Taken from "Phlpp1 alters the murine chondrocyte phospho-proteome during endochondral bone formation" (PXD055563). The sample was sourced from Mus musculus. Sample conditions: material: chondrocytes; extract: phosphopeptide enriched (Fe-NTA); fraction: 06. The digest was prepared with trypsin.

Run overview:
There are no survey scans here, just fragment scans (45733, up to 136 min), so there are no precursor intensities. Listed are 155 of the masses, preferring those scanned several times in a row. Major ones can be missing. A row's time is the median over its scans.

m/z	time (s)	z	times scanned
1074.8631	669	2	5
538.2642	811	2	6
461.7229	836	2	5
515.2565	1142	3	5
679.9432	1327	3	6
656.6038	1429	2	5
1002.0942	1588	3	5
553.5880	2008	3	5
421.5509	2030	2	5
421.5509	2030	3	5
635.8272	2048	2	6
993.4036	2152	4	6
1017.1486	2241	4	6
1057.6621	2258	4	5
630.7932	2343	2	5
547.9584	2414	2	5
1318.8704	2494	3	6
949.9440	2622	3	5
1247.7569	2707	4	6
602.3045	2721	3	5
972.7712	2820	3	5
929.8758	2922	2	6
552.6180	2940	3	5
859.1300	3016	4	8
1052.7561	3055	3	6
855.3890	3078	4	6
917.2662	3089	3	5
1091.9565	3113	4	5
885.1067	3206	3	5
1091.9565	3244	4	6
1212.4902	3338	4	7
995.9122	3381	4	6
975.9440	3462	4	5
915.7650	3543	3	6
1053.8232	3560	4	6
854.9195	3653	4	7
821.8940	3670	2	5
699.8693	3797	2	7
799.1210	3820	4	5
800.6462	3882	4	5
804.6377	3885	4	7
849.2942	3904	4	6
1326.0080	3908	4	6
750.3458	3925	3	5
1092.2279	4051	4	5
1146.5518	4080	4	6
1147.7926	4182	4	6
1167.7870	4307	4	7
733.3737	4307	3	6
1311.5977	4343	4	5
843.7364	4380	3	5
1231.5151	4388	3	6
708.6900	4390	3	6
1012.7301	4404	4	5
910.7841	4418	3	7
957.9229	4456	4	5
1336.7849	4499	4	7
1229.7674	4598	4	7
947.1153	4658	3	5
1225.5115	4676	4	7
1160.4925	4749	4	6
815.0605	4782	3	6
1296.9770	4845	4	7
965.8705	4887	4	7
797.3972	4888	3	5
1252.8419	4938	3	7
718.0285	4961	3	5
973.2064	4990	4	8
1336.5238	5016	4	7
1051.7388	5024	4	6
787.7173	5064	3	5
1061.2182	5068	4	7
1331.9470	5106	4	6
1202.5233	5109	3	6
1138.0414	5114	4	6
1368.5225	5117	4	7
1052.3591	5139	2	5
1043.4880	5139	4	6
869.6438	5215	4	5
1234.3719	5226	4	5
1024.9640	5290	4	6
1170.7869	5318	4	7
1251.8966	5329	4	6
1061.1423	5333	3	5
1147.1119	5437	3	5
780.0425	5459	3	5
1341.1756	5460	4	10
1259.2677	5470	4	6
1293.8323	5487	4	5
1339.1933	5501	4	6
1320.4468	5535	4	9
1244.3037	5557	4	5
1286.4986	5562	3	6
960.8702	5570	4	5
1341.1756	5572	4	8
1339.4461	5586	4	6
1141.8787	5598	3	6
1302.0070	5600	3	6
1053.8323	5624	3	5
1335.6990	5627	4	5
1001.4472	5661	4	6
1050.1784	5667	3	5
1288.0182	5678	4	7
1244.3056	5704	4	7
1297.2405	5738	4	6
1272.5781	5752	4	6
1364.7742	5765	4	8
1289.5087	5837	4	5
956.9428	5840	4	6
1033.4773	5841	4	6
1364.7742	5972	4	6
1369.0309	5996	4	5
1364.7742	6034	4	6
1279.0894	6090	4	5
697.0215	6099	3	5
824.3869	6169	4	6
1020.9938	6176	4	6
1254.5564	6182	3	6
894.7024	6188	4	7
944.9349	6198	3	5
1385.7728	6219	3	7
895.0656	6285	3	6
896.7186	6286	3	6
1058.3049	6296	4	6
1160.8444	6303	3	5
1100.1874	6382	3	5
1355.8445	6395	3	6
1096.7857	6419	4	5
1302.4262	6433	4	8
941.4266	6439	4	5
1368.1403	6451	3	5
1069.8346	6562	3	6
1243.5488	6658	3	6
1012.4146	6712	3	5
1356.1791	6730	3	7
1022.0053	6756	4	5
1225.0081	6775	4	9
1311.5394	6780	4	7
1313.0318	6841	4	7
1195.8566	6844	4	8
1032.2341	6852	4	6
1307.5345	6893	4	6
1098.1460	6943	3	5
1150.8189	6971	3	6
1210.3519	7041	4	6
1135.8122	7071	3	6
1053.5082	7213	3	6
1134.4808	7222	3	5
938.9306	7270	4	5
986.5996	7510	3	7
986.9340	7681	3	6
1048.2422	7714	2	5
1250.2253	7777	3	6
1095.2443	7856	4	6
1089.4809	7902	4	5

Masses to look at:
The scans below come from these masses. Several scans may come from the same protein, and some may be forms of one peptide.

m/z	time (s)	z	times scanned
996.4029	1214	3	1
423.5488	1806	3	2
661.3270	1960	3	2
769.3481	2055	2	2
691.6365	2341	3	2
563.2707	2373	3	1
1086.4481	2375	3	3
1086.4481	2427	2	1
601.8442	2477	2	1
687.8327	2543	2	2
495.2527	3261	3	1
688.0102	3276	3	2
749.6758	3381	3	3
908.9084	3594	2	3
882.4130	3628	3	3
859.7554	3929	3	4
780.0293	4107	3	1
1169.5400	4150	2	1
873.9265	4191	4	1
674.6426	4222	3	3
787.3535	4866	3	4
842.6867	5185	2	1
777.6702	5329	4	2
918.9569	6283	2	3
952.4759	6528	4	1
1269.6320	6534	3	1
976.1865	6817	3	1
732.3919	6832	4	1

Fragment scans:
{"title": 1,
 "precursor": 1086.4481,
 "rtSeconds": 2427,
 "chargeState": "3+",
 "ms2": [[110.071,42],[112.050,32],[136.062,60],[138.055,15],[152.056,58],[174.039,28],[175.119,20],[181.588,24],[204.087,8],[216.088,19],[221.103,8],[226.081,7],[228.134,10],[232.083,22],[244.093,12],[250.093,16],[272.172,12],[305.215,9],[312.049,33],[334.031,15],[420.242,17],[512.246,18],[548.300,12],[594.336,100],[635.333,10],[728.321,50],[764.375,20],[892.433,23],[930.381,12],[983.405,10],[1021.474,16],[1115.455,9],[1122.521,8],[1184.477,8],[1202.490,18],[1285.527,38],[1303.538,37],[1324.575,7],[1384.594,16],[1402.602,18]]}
Ion assignments:
imm. H	110.071
y1	175.119
internal DQ	244.093
whole tag	305.215
b1	420.242
y4	512.246
b2	548.300
b3	635.333
y6	728.321
b4	764.375
b5	892.433
y8	930.381
y9-H2O	983.405
b6	1021.474
y10	1115.455
b7	1122.521
y11-H2O	1184.477
y11	1202.490
y12-H2O	1285.527
y12	1303.538
y13-H2O	1384.594
y13	1402.602
First choice: (tmtpro)-DQSEQETS(ph)DADQHVTSNASDSESSYR
Posterior probability: 45%
Alternative assignments: (tmtpro)-DQSEQETSDADQHVT(ph)SNASDSESSYR - 30%; (tmtpro)-DQSEQETSDADQHVTS(ph)NASDSESSYR - 20%
Same sequence; the site is what is uncertain.
From: Isoform 3 of Disks large homolog 1 (Dlg1, Q811D0-3) (or a close relative)

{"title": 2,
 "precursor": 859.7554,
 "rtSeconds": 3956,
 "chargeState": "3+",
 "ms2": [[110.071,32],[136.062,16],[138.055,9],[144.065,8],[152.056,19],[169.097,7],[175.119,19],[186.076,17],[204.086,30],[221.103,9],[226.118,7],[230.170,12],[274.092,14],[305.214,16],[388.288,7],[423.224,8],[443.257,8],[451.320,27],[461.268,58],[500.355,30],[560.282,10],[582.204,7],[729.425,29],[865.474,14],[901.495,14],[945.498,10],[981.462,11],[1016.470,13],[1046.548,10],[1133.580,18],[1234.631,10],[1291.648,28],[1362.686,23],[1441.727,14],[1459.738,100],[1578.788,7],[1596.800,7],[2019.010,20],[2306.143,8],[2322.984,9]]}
Ion assignments:
imm. H	110.071
internal PA	169.097
y1	175.119
internal PAG	226.118
whole tag	305.214
internal PPVE	423.224
b2-H3PO4	461.268
y4	500.355
internal PPVEH	560.282
y6	729.425
y8	945.498
b6	981.462
y9	1046.548
y10	1133.580
y11	1234.631
y12	1291.648
y13	1362.686
y14-H2O	1441.727
y14	1459.738
y15-H2O	1578.788
y15	1596.800
y19	2019.010
First choice: (tmtpro)-SS(ph)PPVEHPAGTSTTDNDVIIR
Posterior probability: 75%
Alternative assignments: (tmtpro)-S(ph)SPPVEHPAGTSTTDNDVIIR - 25%
Same sequence; the site is what is uncertain.
From: Ankycorbin (Rai14, Q9EP71)

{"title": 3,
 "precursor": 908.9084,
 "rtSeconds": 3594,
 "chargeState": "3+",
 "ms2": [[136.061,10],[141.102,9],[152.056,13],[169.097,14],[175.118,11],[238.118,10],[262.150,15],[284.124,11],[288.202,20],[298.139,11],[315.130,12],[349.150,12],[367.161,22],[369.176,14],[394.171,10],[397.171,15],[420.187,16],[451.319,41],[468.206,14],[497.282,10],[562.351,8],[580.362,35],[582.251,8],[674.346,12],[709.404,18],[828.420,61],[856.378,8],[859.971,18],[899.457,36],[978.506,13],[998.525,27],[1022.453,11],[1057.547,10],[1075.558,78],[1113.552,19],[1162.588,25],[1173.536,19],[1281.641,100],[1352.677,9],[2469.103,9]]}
Ion assignments: no assignments
First choice: no reliable match

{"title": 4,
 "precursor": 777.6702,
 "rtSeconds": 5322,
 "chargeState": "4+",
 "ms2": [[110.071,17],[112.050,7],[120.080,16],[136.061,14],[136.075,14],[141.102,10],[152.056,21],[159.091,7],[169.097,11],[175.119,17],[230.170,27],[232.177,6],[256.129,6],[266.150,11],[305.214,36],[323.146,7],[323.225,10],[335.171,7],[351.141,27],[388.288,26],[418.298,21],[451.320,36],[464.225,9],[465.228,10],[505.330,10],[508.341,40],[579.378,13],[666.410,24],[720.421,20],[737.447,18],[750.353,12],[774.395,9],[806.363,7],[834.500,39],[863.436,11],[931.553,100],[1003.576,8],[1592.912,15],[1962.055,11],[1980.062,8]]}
Ion assignments:
internal PA-CO	141.102
imm. W	159.091
internal PA	169.097
internal PAS	256.129
internal PPA	266.150
whole tag	305.214
b1	418.298
y1	451.320
b2	505.330
y2	508.341
y3	579.378
y4	666.410
b4	720.421
y5	737.447
y6	834.500
y7	931.553
b9-H3PO4	1592.912
b12-H3PO4	1980.062
First choice: (tmtpro)-LSSQLS(ph)EEK(tmtpro)WNSVPPASAGK(tmtpro)
Posterior probability: 85%
Alternative assignments: (tmtpro)-LSSQLSEEK(tmtpro)WNS(ph)VPPASAGK(tmtpro) - 10%
Same sequence; the site is what is uncertain.
From: Protein LYRIC (Mtdh, Q80WJ7)

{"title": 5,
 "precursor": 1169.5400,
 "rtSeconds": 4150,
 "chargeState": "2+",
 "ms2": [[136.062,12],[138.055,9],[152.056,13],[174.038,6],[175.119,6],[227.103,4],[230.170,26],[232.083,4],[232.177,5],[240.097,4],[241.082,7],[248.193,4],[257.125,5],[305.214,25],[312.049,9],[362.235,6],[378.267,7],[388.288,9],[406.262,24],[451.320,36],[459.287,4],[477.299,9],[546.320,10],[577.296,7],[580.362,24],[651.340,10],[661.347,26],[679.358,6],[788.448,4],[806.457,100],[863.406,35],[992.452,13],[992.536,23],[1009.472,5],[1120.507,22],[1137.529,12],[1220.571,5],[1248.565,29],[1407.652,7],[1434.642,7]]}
Ion assignments:
internal PE	227.103
internal QQ	257.125
whole tag	305.214
a1	378.267
b1	406.262
y1	451.320
b2-H2O	459.287
b2	477.299
b3-H2O	546.320
y2	580.362
b4-H2O	661.347
b4	679.358
y4-H2O	788.448
y4	806.457
b6-H3PO4	863.406
b7-H3PO4	992.452
y5	992.536
b8-H3PO4	1120.507
b9-H3PO4	1248.565
b10-H3PO4	1434.642
First choice: (tmtpro)-TASDS(ph)DEQQWPEEK(tmtpro)
Posterior probability: 80%
Alternative assignments: (tmtpro)-TAS(ph)DSDEQQWPEEK(tmtpro) - 15%
Same sequence; the site is what is uncertain.
From: Sister chromatid cohesion protein PDS5 homolog B (Pds5b, Q4VA53)

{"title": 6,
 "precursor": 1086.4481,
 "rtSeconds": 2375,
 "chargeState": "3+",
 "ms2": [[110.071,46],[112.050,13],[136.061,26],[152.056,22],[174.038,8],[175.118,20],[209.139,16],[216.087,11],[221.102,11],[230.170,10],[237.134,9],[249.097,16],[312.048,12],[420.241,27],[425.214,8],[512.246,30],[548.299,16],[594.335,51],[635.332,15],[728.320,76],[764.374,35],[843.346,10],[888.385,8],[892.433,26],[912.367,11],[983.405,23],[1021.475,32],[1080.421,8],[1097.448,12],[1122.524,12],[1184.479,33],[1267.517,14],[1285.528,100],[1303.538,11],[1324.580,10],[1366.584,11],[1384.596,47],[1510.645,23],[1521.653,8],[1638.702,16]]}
Ion assignments:
imm. H	110.071
y1	175.118
internal HV-CO	209.139
internal HV	237.134
b1	420.241
y3	425.214
y4	512.246
b2	548.299
b3	635.332
y6	728.320
b4	764.374
y7	843.346
b13 2+	888.385
b5	892.433
y8-H3PO4	912.367
y9-H3PO4	983.405
b6	1021.475
y10-H3PO4	1097.448
b7	1122.524
y11-H3PO4	1184.479
y12-H3PO4	1285.528
b9	1324.580
y13-H3PO4	1384.596
b11	1510.645
y14-H3PO4	1521.653
b12	1638.702
First choice: (tmtpro)-DQSEQETSDADQHVTSNAS(ph)DSESSYR
Posterior probability: 99%
From: Isoform 3 of Disks large homolog 1 (Dlg1, Q811D0-3) (or a close relative)

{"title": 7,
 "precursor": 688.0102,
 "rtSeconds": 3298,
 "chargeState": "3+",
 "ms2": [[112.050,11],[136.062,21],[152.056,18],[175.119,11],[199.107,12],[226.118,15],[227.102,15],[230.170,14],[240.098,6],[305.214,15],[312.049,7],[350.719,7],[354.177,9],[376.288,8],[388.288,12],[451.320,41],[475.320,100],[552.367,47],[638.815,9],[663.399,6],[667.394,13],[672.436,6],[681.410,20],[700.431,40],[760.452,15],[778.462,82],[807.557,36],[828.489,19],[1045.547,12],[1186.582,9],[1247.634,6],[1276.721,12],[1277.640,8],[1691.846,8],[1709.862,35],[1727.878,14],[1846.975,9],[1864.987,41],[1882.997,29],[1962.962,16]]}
Ion assignments:
internal EP-CO	199.107
internal PQ	226.118
internal EP	227.102
whole tag	305.214
internal PQQ	354.177
a1	376.288
y1	451.320
b2	475.320
y2	552.367
y3-H2O	663.399
a4	672.436
y3	681.410
b4	700.431
y4-H2O	760.452
y4	778.462
b5	828.489
b8-H3PO4	1186.582
First choice: (tmtpro)-VAPQQC(cam)S(ph)EPETK(tmtpro)
Posterior probability: 99%
From: Rab-like protein 6 (Rabl6, Q5U3K5)

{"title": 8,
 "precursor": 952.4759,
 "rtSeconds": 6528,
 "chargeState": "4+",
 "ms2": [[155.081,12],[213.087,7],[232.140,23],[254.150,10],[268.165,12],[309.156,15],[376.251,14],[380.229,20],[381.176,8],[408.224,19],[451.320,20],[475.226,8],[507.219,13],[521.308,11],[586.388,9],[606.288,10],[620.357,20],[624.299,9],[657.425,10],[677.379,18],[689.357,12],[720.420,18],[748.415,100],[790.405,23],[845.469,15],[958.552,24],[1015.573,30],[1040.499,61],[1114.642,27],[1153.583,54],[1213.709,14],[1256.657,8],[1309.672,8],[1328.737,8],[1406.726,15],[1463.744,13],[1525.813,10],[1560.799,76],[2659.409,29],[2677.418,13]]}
Ion assignments:
internal PG	155.081
y2	232.140
internal VPG	254.150
internal PIG	268.165
internal PGPG	309.156
internal PPGE	381.176
internal PGPGV	408.224
y4	475.226
internal PGPGVI	521.308
b3	620.357
b4	677.379
y6	689.357
a5	720.420
b5	748.415
y7	790.405
b6	845.469
b7	958.552
b8	1015.573
y9	1040.499
b9	1114.642
y10	1153.583
b10	1213.709
y12	1309.672
b11	1328.737
y13	1406.726
y14	1463.744
b13-H3PO4	1525.813
y15	1560.799
First choice: (tmtpro)-SLDGAPIGVVDQS(ph)PPGEGSVPGPGVISYTTIQDGR
Posterior probability: 90%
Alternative assignments: (tmtpro)-SLDGAPIGVVDQSPPGEGS(ph)VPGPGVISYTTIQDGR - 10%
Same sequence; the site is what is uncertain.
From: Band 4.1-like protein 2 (Epb41l2, O70318)

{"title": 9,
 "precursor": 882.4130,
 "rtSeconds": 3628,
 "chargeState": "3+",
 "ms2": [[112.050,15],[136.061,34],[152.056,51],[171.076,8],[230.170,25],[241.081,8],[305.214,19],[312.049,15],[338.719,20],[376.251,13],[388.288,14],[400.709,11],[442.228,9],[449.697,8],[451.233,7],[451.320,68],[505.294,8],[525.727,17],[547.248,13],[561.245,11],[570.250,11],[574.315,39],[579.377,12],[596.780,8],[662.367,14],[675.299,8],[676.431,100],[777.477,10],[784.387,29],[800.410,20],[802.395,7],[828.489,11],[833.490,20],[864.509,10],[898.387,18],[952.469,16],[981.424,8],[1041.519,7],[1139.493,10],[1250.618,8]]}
Ion assignments:
whole tag	305.214
y3 2+	338.719
b1	376.251
y1	451.320
b2	505.294
b3-H3PO4	574.315
y2	579.377
y3	676.431
y4	777.477
b5-H3PO4	800.410
y5	864.509
b5	898.387
b6-H2O	981.424
b8-H3PO4	1139.493
First choice: (tmtpro)-AES(ph)PETS(ph)AVESTQSTPQK(tmtpro)
Posterior probability: 80%
Alternative assignments: (tmtpro)-AES(ph)PET(ph)SAVESTQSTPQK(tmtpro) - 10%; (tmtpro)-AES(ph)PETSAVES(ph)TQSTPQK(tmtpro) - 5%
Same sequence; the site is what is uncertain.
From: Sister chromatid cohesion protein PDS5 homolog B (Pds5b, Q4VA53)

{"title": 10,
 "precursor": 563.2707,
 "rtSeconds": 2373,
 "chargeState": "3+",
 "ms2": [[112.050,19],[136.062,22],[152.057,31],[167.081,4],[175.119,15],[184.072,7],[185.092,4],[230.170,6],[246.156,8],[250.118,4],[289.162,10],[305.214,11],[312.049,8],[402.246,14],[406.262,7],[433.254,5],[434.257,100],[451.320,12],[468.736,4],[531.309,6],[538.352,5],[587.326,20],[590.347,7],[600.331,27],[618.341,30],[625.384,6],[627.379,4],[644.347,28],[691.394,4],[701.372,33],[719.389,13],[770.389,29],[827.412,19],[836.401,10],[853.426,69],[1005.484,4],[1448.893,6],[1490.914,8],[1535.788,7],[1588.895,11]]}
Ion assignments:
internal PS-H2O	167.081
y1	175.119
internal PS	185.092
y2	289.162
whole tag	305.214
y3	402.246
a1	406.262
b1	434.257
b2	531.309
y5	587.326
a3	590.347
b3-H2O	600.331
b3	618.341
y6	644.347
a4	691.394
y7	701.372
b4	719.389
y8-H3PO4	770.389
First choice: (tmtpro)-EPSTTS(ph)GGGQLNR
Posterior probability: 95%
Alternative assignments: (tmtpro)-EPSTT(ph)SGGGQLNR - 5%
Same sequence; the site is what is uncertain.
From: RAB11-binding protein RELCH (Relch, Q148V7)

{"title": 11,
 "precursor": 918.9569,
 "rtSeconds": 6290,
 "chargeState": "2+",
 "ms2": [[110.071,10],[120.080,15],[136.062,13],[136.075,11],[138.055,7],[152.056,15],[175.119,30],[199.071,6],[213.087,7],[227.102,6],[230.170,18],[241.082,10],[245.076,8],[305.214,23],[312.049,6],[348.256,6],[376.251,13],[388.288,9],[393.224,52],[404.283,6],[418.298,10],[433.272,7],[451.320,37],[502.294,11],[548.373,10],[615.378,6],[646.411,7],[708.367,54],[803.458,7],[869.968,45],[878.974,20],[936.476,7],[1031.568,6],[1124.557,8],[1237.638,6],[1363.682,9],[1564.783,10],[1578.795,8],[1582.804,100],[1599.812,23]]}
Ion assignments:
imm. F	120.080
y1	175.119
whole tag	305.214
a1	348.256
b1	376.251
y3	393.224
b2	433.272
b3-H3PO4	502.294
b4-H3PO4	615.378
y6	708.367
b6-H3PO4	803.458
precursor-H3PO4 2+	869.968
y8	936.476
b8-H3PO4	1031.568
y10	1124.557
y11	1237.638
y13-H3PO4	1363.682
First choice: (tmtpro)-AGS(ph)ISTLDSLDFAR
Posterior probability: 99%
From: RAB11-binding protein RELCH (Relch, Q148V7)

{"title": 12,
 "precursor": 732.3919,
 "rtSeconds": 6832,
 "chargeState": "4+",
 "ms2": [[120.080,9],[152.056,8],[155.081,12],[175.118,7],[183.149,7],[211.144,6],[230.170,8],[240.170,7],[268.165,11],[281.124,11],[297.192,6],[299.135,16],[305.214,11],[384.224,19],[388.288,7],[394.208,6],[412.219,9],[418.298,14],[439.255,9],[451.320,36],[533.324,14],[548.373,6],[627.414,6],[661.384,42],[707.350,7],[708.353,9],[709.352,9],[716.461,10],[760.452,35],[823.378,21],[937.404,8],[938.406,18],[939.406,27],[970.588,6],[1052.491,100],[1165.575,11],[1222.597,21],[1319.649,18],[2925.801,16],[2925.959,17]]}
Ion assignments:
imm. F	120.080
whole tag	305.214
b1	418.298
internal PIID	439.255
y1	451.320
b2	533.324
b3	661.384
b4	760.452
b6	970.588
First choice: (tmtpro)-IDQVPIIDVM(ox)INDFGDQNQK(tmtpro)
Posterior probability: 90%
From: Collagen alpha-1(XI) chain (Col11a1, Q61245)

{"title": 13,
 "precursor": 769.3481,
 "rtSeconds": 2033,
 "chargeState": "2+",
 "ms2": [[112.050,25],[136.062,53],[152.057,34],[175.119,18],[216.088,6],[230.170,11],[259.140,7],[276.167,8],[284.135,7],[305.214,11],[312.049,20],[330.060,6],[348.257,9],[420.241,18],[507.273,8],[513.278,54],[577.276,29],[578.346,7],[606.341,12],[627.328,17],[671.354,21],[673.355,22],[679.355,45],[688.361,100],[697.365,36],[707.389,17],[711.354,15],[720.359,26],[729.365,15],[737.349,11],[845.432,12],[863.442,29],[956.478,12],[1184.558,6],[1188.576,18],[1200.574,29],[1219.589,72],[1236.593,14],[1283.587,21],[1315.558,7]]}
Ion assignments:
y1	175.119
y2-NH3	259.140
y2	276.167
whole tag	305.214
b1	420.241
b2	507.273
y5-CH4SO	513.278
y5	577.276
a3	578.346
b3	606.341
b4	707.389
precursor-H3PO4 2+	720.359
precursor-CH4SO 2+	737.349
b6-H3PO4	863.442
First choice: (tmtpro)-DSVTSS(ph)PGM(ox)TR
Posterior probability: 80%
Alternative assignments: (tmtpro)-DSVTS(ph)SPGM(ox)TR - 20%
Same sequence; the site is what is uncertain.
From: DnaJ homolog subfamily C member 1 (Dnajc1, Q61712)

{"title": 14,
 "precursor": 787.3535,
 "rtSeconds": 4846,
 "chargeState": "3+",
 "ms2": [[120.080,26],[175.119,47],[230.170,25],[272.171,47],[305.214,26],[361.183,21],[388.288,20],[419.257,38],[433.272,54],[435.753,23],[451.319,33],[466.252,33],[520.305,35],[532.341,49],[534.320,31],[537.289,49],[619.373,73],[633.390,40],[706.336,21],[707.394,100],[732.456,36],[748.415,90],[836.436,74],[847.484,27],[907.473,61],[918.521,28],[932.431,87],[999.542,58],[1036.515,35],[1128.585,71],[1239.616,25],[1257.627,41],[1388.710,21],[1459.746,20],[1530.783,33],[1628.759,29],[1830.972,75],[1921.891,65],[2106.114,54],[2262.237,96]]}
Ion assignments:
y1	175.119
y2	272.171
whole tag	305.214
b1	419.257
y4	466.252
b2	532.341
y5	537.289
b3	619.373
y7	707.394
b4	732.456
y8	836.436
y9	907.473
y10	1036.515
First choice: (tmtpro)-NISLS(ph)S(ph)EEEAEGLAGHPR
Posterior probability: 99%
From: Rab-like protein 6 (Rabl6, Q5U3K5)

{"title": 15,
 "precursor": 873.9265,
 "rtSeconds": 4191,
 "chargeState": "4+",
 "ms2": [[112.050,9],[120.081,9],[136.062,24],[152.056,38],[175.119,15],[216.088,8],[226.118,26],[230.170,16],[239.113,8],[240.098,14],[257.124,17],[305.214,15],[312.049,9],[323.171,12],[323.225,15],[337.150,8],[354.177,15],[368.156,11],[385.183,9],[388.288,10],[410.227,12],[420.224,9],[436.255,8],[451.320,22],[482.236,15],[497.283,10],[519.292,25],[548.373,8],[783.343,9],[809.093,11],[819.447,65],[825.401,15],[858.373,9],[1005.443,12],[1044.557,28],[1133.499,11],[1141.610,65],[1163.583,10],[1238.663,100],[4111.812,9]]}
Ion assignments:
imm. F	120.081
y1	175.119
internal QP	226.118
internal QQ	257.124
whole tag	305.214
internal QPP	323.171
internal QQP	354.177
internal QQQ	385.183
y7 2+	410.227
internal QPPP	420.224
b1	436.255
internal QQQP	482.236
y4	497.283
b2-H3PO4	519.292
b4-H2O	783.343
y7	819.447
b5	858.373
b6	1005.443
y9	1044.557
b7	1133.499
y10	1141.610
b8-H3PO4	1163.583
y11	1238.663
First choice: (tmtpro)-MT(ph)PSGFQQQQQQPQQQPPPQPPQPQPR
Posterior probability: 90%
From: Isoform 3 of Myocyte-specific enhancer factor 2A (Mef2a, Q60929-3) (or a close relative)

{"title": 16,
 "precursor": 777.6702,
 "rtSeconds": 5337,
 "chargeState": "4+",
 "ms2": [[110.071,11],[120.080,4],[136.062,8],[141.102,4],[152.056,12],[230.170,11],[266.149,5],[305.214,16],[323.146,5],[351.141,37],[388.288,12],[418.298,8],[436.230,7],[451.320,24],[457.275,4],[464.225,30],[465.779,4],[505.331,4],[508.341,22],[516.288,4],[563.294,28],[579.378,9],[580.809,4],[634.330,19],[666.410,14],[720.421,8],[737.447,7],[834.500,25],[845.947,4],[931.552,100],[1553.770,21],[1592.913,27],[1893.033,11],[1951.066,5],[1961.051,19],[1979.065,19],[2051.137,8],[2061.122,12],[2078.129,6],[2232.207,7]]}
The same precursor as scan 4 and at about the same time. Recurring here: scan 4's b4, y1, y2, y3, y4, y5, y6 and y7.
Ion assignments:
internal PPA	266.149
whole tag	305.214
b1	418.298
y1	451.320
y7-H2O 2+	457.275
b2	505.331
y2	508.341
y3	579.378
y4	666.410
b4	720.421
y5	737.447
y6	834.500
b9 2+	845.947
y7	931.552
b9-H3PO4	1592.913
b11-H3PO4	1893.033
First choice: (tmtpro)-LSSQLS(ph)EEK(tmtpro)WNSVPPASAGK(tmtpro)
Posterior probability: 90%
Alternative assignments: (tmtpro)-LSS(ph)QLSEEK(tmtpro)WNSVPPASAGK(tmtpro) - 5%
Same sequence; the site is what is uncertain.
From: Protein LYRIC (Mtdh, Q80WJ7)

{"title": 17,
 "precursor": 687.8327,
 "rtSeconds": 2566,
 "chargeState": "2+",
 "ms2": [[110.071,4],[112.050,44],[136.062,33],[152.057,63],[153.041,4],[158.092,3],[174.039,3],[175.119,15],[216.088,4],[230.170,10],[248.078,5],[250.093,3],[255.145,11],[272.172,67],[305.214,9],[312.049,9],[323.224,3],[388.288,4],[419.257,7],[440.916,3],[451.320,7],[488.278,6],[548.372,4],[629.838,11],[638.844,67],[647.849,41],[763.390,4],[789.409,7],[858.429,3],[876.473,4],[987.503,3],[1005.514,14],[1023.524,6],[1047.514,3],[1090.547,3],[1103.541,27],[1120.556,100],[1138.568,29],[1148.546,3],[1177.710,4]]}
Ion assignments:
y1-NH3	158.092
y1	175.119
y2-NH3	255.145
y2	272.172
whole tag	305.214
b1	419.257
b2-H3PO4	488.278
precursor-H3PO4 2+	638.844
b5-H3PO4	763.390
y7	789.409
y8-H3PO4	858.429
b6-H3PO4	876.473
b7-H3PO4	1005.514
First choice: (tmtpro)-NS(ph)TSSIEPR
Posterior probability: 95%
From: Mitogen-activated protein kinase kinase kinase kinase 4 (Map4k4, P97820)

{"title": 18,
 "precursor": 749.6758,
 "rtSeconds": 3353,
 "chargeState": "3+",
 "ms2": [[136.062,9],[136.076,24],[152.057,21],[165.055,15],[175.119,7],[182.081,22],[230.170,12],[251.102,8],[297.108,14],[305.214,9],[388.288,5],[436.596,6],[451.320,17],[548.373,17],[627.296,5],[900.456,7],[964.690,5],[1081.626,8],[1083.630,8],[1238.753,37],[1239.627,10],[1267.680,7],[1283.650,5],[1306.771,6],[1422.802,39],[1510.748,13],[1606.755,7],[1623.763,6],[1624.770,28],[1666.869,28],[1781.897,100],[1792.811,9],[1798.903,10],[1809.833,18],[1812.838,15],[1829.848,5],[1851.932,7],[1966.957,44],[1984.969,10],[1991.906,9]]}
Ion assignments:
imm. Y	136.076
y1	182.081
y2	297.108
whole tag	305.214
a3	964.690
b5	1238.753
b7-H3PO4	1422.802
b9-H3PO4	1666.869
b10-H3PO4	1781.897
First choice: (tmtpro)-RK(tmtpro)VMDS(ph)DEDDADY
Posterior probability: 98%
From: Programmed cell death protein 5 (Pdcd5, P56812)

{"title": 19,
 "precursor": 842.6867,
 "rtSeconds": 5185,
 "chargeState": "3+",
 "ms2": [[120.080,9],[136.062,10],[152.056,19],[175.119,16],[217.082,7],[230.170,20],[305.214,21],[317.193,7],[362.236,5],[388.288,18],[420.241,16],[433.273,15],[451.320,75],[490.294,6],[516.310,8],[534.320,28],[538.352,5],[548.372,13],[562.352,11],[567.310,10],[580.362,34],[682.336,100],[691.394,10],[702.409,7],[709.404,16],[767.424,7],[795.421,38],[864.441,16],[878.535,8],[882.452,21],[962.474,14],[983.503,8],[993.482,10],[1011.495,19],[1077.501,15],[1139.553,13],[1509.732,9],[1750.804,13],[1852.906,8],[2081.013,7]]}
Ion assignments:
imm. F	120.080
internal SE	217.082
whole tag	305.214
b1	420.241
y1	451.320
y2-H2O	562.352
b2	567.310
y2	580.362
b3	682.336
y3-H2O	691.394
y3	709.404
a4	767.424
b4	795.421
b5-H2O	864.441
b5	882.452
a6	983.503
b6-H2O	993.482
b6	1011.495
b7	1139.553
First choice: (tmtpro)-DFDISEQNDS(ph)S(ph)DEEK(tmtpro)
Posterior probability: 99%
From: DnaJ homolog subfamily C member 1 (Dnajc1, Q61712)

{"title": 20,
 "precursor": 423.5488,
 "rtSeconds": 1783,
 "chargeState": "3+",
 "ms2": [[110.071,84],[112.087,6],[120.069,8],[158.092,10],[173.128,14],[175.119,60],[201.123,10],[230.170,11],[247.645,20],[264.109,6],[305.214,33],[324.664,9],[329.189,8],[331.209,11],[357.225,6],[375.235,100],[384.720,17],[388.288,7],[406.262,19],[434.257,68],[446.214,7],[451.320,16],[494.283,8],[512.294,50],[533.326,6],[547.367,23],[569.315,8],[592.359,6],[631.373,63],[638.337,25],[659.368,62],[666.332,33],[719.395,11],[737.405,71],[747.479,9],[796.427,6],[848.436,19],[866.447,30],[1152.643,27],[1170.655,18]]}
Ion assignments:
imm. H	110.071
imm. R-NH3	112.087
y1-NH3	158.092
internal TV-CO	173.128
y1	175.119
internal TV	201.123
y4-H2O 2+	247.645
whole tag	305.214
y3-H2O	357.225
y3	375.235
a1	406.262
b1	434.257
y4-H2O	494.283
y4	512.294
b2	533.326
y5	569.315
y6-H3PO4	638.337
b4-H3PO4	659.368
y7-H3PO4	737.405
b5-H3PO4	796.427
First choice: (tmtpro)-EVS(ph)GHTVR
Posterior probability: 99%
From: SAFB-like transcription modulator (Sltm, Q8CH25)

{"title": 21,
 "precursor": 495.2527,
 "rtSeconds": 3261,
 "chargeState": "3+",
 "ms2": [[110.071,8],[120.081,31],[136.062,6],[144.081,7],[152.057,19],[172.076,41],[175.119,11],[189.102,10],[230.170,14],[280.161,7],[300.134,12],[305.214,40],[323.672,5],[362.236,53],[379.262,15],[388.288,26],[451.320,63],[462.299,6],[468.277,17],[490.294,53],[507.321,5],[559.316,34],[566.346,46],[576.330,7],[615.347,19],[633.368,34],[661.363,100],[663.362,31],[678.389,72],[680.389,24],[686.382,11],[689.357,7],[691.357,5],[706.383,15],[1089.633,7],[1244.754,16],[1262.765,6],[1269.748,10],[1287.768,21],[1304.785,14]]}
Ion assignments:
imm. F	120.081
whole tag	305.214
b1	362.236
y1	451.320
a2	462.299
b2	490.294
b3-H3PO4	559.316
y2	566.346
y3-NH3	663.362
y3	680.389
b4-H3PO4	706.383
First choice: (tmtpro)-GQS(ph)FNDK(tmtpro)
Posterior probability: 99%
From: Isoform 3 of Disks large homolog 1 (Dlg1, Q811D0-3)

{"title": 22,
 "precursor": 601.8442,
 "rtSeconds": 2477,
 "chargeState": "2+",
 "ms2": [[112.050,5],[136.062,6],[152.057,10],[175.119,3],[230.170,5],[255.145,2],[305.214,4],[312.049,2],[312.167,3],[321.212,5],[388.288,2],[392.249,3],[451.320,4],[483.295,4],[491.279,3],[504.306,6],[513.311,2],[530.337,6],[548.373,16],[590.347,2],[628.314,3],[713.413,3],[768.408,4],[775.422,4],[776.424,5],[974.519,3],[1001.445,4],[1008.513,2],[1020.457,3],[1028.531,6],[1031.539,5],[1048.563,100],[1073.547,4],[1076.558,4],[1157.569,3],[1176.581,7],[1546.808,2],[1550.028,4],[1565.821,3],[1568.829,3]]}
Ion assignments:
y1	175.119
y2-NH3	255.145
whole tag	305.214
y3-NH3	312.167
b2	491.279
b3	590.347
b5	775.422
First choice: (tmtpro)-GEVGQVGPR
Posterior probability: 90%
From: Collagen alpha-1(XI) chain (Col11a1, Q61245)

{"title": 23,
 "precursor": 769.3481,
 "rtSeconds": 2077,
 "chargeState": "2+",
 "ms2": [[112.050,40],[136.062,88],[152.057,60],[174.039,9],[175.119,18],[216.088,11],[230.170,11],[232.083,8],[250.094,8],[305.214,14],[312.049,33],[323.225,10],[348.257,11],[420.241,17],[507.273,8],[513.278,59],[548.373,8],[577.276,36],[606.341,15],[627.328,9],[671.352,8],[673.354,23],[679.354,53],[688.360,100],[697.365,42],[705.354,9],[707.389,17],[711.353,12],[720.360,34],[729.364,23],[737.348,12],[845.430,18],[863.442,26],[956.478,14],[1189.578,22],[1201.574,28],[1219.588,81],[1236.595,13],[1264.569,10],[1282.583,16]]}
Ion assignments:
y1	175.119
whole tag	305.214
b1	420.241
b2	507.273
y5-CH4SO	513.278
y5	577.276
b3	606.341
b4	707.389
precursor-H3PO4 2+	720.360
precursor-CH4SO 2+	737.348
b6-H3PO4	863.442
First choice: (tmtpro)-DSVTSS(ph)PGM(ox)TR
Posterior probability: 80%
Alternative assignments: (tmtpro)-DSVTS(ph)SPGM(ox)TR - 15%
Same sequence; the site is what is uncertain.
From: DnaJ homolog subfamily C member 1 (Dnajc1, Q61712)

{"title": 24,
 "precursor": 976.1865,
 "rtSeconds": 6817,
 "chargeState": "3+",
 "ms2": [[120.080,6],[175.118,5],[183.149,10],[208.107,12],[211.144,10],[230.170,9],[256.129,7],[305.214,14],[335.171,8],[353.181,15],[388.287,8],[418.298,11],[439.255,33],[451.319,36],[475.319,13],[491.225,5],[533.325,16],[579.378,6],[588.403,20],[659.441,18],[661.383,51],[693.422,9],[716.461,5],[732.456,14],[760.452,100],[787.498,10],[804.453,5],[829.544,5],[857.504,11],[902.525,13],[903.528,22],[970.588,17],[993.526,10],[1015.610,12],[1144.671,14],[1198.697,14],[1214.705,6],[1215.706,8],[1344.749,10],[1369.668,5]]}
Same neutral mass as scan 12, in a different charge state and at about the same time. Recurring here: that scan's b1, b2, b3, b4, b6 and y1.
Ion assignments:
imm. F	120.080
internal PI-CO	183.149
internal PI	211.144
whole tag	305.214
b1	418.298
internal PIID	439.255
y1	451.319
b2	533.325
y2	579.378
b3	661.383
y3	693.422
a4	732.456
b4	760.452
y4-NH3	804.453
b5	857.504
b6	970.588
y6	993.526
b8	1198.697
y9	1369.668
First choice: (tmtpro)-IDQVPIIDVM(ox)INDFGDQNQK(tmtpro)
Posterior probability: 99%
From: Collagen alpha-1(XI) chain (Col11a1, Q61245)

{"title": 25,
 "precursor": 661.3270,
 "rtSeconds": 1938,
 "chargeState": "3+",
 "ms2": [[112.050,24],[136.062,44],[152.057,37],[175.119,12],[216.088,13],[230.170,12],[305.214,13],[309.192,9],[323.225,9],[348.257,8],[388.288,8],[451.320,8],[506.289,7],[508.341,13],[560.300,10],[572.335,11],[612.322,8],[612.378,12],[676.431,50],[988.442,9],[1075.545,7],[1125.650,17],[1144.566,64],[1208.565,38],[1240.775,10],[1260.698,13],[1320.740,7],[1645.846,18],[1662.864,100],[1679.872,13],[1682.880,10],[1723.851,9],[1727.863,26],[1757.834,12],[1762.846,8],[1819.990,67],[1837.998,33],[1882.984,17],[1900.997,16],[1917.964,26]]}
Ion assignments:
whole tag	305.214
y1	451.320
y2	508.341
b3-CH4SO	560.300
y4	676.431
b8-CH4SO	1075.545
b9-H3PO4	1208.565
y10-H3PO4	1260.698
First choice: (tmtpro)-GM(ox)DGTSRNS(ph)PAGK(tmtpro)
Posterior probability: 45%
Alternative assignments: (tmtpro)-GM(ox)DGTS(ph)RNSPAGK(tmtpro) - 25%; (tmtpro)-GM(ox)DGT(ph)SRNSPAGK(tmtpro) - 20%
Same sequence; the site is what is uncertain.
From: RRP15-like protein (Rrp15, Q9CYX7)

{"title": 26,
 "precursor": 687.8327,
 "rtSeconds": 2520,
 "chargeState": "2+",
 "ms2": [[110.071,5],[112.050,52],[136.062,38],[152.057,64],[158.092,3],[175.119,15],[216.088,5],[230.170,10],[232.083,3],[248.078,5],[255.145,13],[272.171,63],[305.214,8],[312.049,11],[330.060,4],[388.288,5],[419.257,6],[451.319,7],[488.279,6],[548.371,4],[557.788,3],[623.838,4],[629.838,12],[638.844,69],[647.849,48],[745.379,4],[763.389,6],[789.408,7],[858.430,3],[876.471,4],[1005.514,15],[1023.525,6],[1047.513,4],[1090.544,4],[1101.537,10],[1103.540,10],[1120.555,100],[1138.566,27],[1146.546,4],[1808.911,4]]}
Same precursor as scan 17. Shared peaks include that scan's b1, y1, y2 and y7.
Ion assignments:
y1-NH3	158.092
y1	175.119
y2-NH3	255.145
y2	272.171
whole tag	305.214
b1	419.257
b2-H3PO4	488.279
precursor-H3PO4 2+	638.844
b5-H3PO4	763.389
y7	789.408
y8-H3PO4	858.430
b6-H3PO4	876.471
b7-H3PO4	1005.514
First choice: (tmtpro)-NS(ph)TSSIEPR
Posterior probability: 95%
From: Mitogen-activated protein kinase kinase kinase kinase 4 (Map4k4, P97820)

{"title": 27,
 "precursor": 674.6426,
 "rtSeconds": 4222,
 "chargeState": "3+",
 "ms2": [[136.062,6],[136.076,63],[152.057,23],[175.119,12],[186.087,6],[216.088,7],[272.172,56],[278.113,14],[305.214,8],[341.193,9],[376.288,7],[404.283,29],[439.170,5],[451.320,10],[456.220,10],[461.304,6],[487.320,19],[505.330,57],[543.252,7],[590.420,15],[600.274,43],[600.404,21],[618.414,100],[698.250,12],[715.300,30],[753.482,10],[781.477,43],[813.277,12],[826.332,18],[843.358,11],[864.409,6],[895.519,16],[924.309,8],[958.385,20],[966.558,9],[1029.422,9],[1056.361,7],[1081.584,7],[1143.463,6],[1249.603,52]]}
Ion assignments:
imm. Y	136.076
y1	175.119
internal NA	186.087
y2	272.172
internal YN	278.113
whole tag	305.214
y3-H3PO4	341.193
a1	376.288
b1	404.283
y3	439.170
y4-H3PO4	456.220
b2-H2O	487.320
b2	505.330
y5-H3PO4	543.252
a3	590.420
y6-H3PO4	600.274
b3-H2O	600.404
b3	618.414
y6	698.250
y7-H3PO4	715.300
a4	753.482
b4	781.477
y7	813.277
y8-H3PO4	843.358
b5	895.519
y8-NH3	924.309
y9-H3PO4	958.385
b6	966.558
y10-H3PO4	1029.422
y9	1056.361
b7	1081.584
y11-H3PO4	1143.463
First choice: (tmtpro)-VTLYNADQDGSDS(ph)PR
Posterior probability: 99%
From: Forkhead box protein J3 (Foxj3, Q8BUR3)

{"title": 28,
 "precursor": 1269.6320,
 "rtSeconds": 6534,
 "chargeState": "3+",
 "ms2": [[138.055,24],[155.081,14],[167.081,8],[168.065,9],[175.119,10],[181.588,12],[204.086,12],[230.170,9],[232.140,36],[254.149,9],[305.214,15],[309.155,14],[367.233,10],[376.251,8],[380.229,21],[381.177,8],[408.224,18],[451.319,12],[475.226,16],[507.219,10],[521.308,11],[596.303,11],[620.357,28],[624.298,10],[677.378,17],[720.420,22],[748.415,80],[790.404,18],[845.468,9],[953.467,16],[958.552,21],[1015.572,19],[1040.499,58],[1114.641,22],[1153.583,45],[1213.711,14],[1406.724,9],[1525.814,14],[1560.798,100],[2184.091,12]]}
Same neutral mass as scan 8, in a different charge state and at about the same time. Recurring here: scan 8's b10, y2, y4, y7, y9, y10, y13 and y15.
Ion assignments:
internal PG	155.081
y1	175.119
y2	232.140
internal VPG	254.149
whole tag	305.214
internal PGPG	309.155
internal PIGV	367.233
internal PPGE	381.177
internal PGPGV	408.224
y4	475.226
internal PGPGVI	521.308
b3	620.357
b4	677.378
a5	720.420
b5	748.415
y7	790.404
b6	845.468
y8	953.467
b7	958.552
b8	1015.572
y9	1040.499
b9	1114.641
y10	1153.583
b10	1213.711
y13	1406.724
b13-H3PO4	1525.814
y15	1560.798
y22	2184.091
First choice: (tmtpro)-SLDGAPIGVVDQS(ph)PPGEGSVPGPGVISYTTIQDGR
Posterior probability: 98%
From: Band 4.1-like protein 2 (Epb41l2, O70318)

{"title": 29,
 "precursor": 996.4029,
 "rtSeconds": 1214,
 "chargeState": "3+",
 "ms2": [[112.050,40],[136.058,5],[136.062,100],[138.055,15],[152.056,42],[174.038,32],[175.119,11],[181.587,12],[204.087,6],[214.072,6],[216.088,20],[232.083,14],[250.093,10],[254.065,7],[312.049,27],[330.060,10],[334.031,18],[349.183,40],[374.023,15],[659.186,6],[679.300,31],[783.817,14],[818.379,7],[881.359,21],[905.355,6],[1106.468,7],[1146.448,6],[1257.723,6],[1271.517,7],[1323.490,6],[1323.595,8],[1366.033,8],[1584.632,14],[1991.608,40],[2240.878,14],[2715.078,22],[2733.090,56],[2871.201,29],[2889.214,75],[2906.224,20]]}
Ion assignments:
y1	175.119
y3	349.183
y6	679.300
y14-H3PO4 2+	783.817
b12-H3PO4 2+	818.379
y8	881.359
y16-H3PO4 2+	905.355
b17-NH3 2+	1146.448
y12-H3PO4	1323.490
b9	1323.595
y20-H3PO4	2240.878
First choice: (tmtpro)-SQESQSEQDSRS(ph)EEDSDSQDSSR
Posterior probability: 70%
Alternative assignments: (tmtpro)-SQESQSEQDS(ph)RSEEDSDSQDSSR - 20%
Same sequence; the site is what is uncertain.
From: Dentin matrix acidic phosphoprotein 1 (Dmp1, O55188)

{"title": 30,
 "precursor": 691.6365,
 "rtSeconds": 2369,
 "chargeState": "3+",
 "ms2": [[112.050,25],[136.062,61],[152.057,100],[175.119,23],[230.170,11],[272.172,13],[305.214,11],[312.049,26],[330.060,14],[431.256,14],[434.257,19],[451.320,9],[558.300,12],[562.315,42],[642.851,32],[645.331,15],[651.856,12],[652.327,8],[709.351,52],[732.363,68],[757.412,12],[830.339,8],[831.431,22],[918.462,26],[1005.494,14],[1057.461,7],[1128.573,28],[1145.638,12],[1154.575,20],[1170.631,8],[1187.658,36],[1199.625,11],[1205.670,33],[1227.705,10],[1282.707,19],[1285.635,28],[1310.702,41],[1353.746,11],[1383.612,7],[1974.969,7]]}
Ion assignments:
y1	175.119
whole tag	305.214
b1	434.257
y6-H3PO4	558.300
b2	562.315
y7-H3PO4	645.331
b3	709.351
y8-H3PO4	732.363
y8	830.339
y9-H3PO4	831.431
y10-H3PO4	918.462
y11-H3PO4	1005.494
b6	1057.461
First choice: (tmtpro)-EQM(ox)M(ox)NSSVSSGS(ph)GSLR
Posterior probability: 50%
Alternative assignments: (tmtpro)-EQM(ox)M(ox)NSSVSSGSGS(ph)LR - 45%
Same sequence; the site is what is uncertain.
From: Isoform 3 of Disks large homolog 1 (Dlg1, Q811D0-3) (or a close relative)

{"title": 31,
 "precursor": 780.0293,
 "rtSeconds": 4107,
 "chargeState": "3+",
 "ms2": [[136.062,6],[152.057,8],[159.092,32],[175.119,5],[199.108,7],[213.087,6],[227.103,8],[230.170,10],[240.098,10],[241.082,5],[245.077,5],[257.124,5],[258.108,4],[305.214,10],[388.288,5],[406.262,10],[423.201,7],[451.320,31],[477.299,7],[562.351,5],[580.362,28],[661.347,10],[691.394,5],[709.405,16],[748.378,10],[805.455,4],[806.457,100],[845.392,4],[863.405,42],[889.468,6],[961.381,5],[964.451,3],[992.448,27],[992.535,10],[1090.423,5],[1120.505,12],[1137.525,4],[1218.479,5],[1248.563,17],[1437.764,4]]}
Ion assignments:
imm. W	159.092
internal PE-CO	199.108
internal PE	227.103
internal EQ-H2O	240.098
internal DE	245.077
internal QQ	257.124
internal EQ	258.108
whole tag	305.214
b1	406.262
y1	451.320
b2	477.299
y2-H2O	562.351
y2	580.362
b4-H3PO4	661.347
y3-H2O	691.394
y3	709.405
b5-H3PO4	748.378
y4	806.457
b6-H3PO4	863.405
b6	961.381
b7-H3PO4	992.448
y5	992.535
b7	1090.423
b8-H3PO4	1120.505
b8	1218.479
b9-H3PO4	1248.563
First choice: (tmtpro)-TAS(ph)DSDEQQWPEEK(tmtpro)
Posterior probability: 70%
Alternative assignments: (tmtpro)-TASDS(ph)DEQQWPEEK(tmtpro) - 30%
Same sequence; the site is what is uncertain.
From: Sister chromatid cohesion protein PDS5 homolog B (Pds5b, Q4VA53)

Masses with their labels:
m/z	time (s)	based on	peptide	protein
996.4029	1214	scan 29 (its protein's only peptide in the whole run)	(tmtpro)-SQESQSEQDSRS(ph)EEDSDSQDSSR (site uncertain)	Dmp1 (rests on one peptide)
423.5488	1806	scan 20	(tmtpro)-EVS(ph)GHTVR	Sltm
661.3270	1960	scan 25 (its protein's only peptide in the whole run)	(tmtpro)-GM(ox)DGTSRNS(ph)PAGK(tmtpro) (site uncertain)	Rrp15 (rests on one peptide)
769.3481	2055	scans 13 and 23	(tmtpro)-DSVTSS(ph)PGM(ox)TR (site uncertain)	Dnajc1
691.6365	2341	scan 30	(tmtpro)-EQM(ox)M(ox)NSSVSSGS(ph)GSLR (site uncertain)	Dlg1 (or a close relative)
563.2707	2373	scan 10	(tmtpro)-EPSTTS(ph)GGGQLNR (site uncertain)	Relch
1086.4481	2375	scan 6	(tmtpro)-DQSEQETSDADQHVTSNAS(ph)DSESSYR	Dlg1 (or a close relative)
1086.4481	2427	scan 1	(tmtpro)-DQSEQETS(ph)DADQHVTSNASDSESSYR (site uncertain)	Dlg1 (or a close relative)
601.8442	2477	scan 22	(tmtpro)-GEVGQVGPR	Col11a1
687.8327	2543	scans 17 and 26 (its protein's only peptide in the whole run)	(tmtpro)-NS(ph)TSSIEPR	Map4k4 (rests on one peptide)
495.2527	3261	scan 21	(tmtpro)-GQS(ph)FNDK(tmtpro)	Dlg1
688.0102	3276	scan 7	(tmtpro)-VAPQQC(cam)S(ph)EPETK(tmtpro)	Rabl6
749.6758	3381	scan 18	(tmtpro)-RK(tmtpro)VMDS(ph)DEDDADY	Pdcd5
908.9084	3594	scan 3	unknown	-
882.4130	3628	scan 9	(tmtpro)-AES(ph)PETS(ph)AVESTQSTPQK(tmtpro) (site uncertain)	Pds5b
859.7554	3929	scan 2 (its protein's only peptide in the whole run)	(tmtpro)-SS(ph)PPVEHPAGTSTTDNDVIIR (site uncertain)	Rai14 (rests on one peptide)
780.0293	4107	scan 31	(tmtpro)-TAS(ph)DSDEQQWPEEK(tmtpro) (site uncertain)	Pds5b
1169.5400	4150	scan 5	(tmtpro)-TASDS(ph)DEQQWPEEK(tmtpro) (site uncertain)	Pds5b
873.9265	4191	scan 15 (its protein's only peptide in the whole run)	(tmtpro)-MT(ph)PSGFQQQQQQPQQQPPPQPPQPQPR	Mef2a (or a close relative) (rests on one peptide)
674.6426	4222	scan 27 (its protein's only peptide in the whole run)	(tmtpro)-VTLYNADQDGSDS(ph)PR	Foxj3 (rests on one peptide)
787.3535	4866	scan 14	(tmtpro)-NISLS(ph)S(ph)EEEAEGLAGHPR	Rabl6
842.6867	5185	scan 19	(tmtpro)-DFDISEQNDS(ph)S(ph)DEEK(tmtpro)	Dnajc1
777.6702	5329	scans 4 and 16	(tmtpro)-LSSQLS(ph)EEK(tmtpro)WNSVPPASAGK(tmtpro) (site uncertain)	Mtdh
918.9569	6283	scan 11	(tmtpro)-AGS(ph)ISTLDSLDFAR	Relch
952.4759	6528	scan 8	(tmtpro)-SLDGAPIGVVDQS(ph)PPGEGSVPGPGVISYTTIQDGR (site uncertain)	Epb41l2
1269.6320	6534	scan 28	(tmtpro)-SLDGAPIGVVDQS(ph)PPGEGSVPGPGVISYTTIQDGR	Epb41l2
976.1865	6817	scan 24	(tmtpro)-IDQVPIIDVM(ox)INDFGDQNQK(tmtpro)	Col11a1
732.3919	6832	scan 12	(tmtpro)-IDQVPIIDVM(ox)INDFGDQNQK(tmtpro)	Col11a1

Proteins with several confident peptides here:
- Scans 1, 6, 21 and 30: 3 peptides of Isoform 3 of Disks large homolog 1 (Dlg1, Q811D0-3). These scans cover residues 562-577, 669-675 and 692-717 of its 927 residues. 2 of the peptides could also come from a close relative.
- Scans 5, 9 and 31: 2 peptides of Sister chromatid cohesion protein PDS5 homolog B (Pds5b, Q4VA53). These scans cover residues 1253-1266 and 1354-1371 of its 1446 residues.
- Scans 7 and 14: 2 peptides of Rab-like protein 6 (Rabl6, Q5U3K5). These scans cover residues 478-507 of its 725 residues.
- Scans 10 and 11: 2 peptides of RAB11-binding protein RELCH (Relch, Q148V7). These scans cover residues 165-191 of its 1216 residues.
- Scans 12, 22 and 24: 2 peptides of Collagen alpha-1(XI) chain (Col11a1, Q61245). These scans cover residues 797-805 and 1773-1792 of its 1804 residues.
- Scans 13, 19 and 23: 2 peptides of DnaJ homolog subfamily C member 1 (Dnajc1, Q61712). These scans cover residues 374-384 and 468-482 of its 552 residues.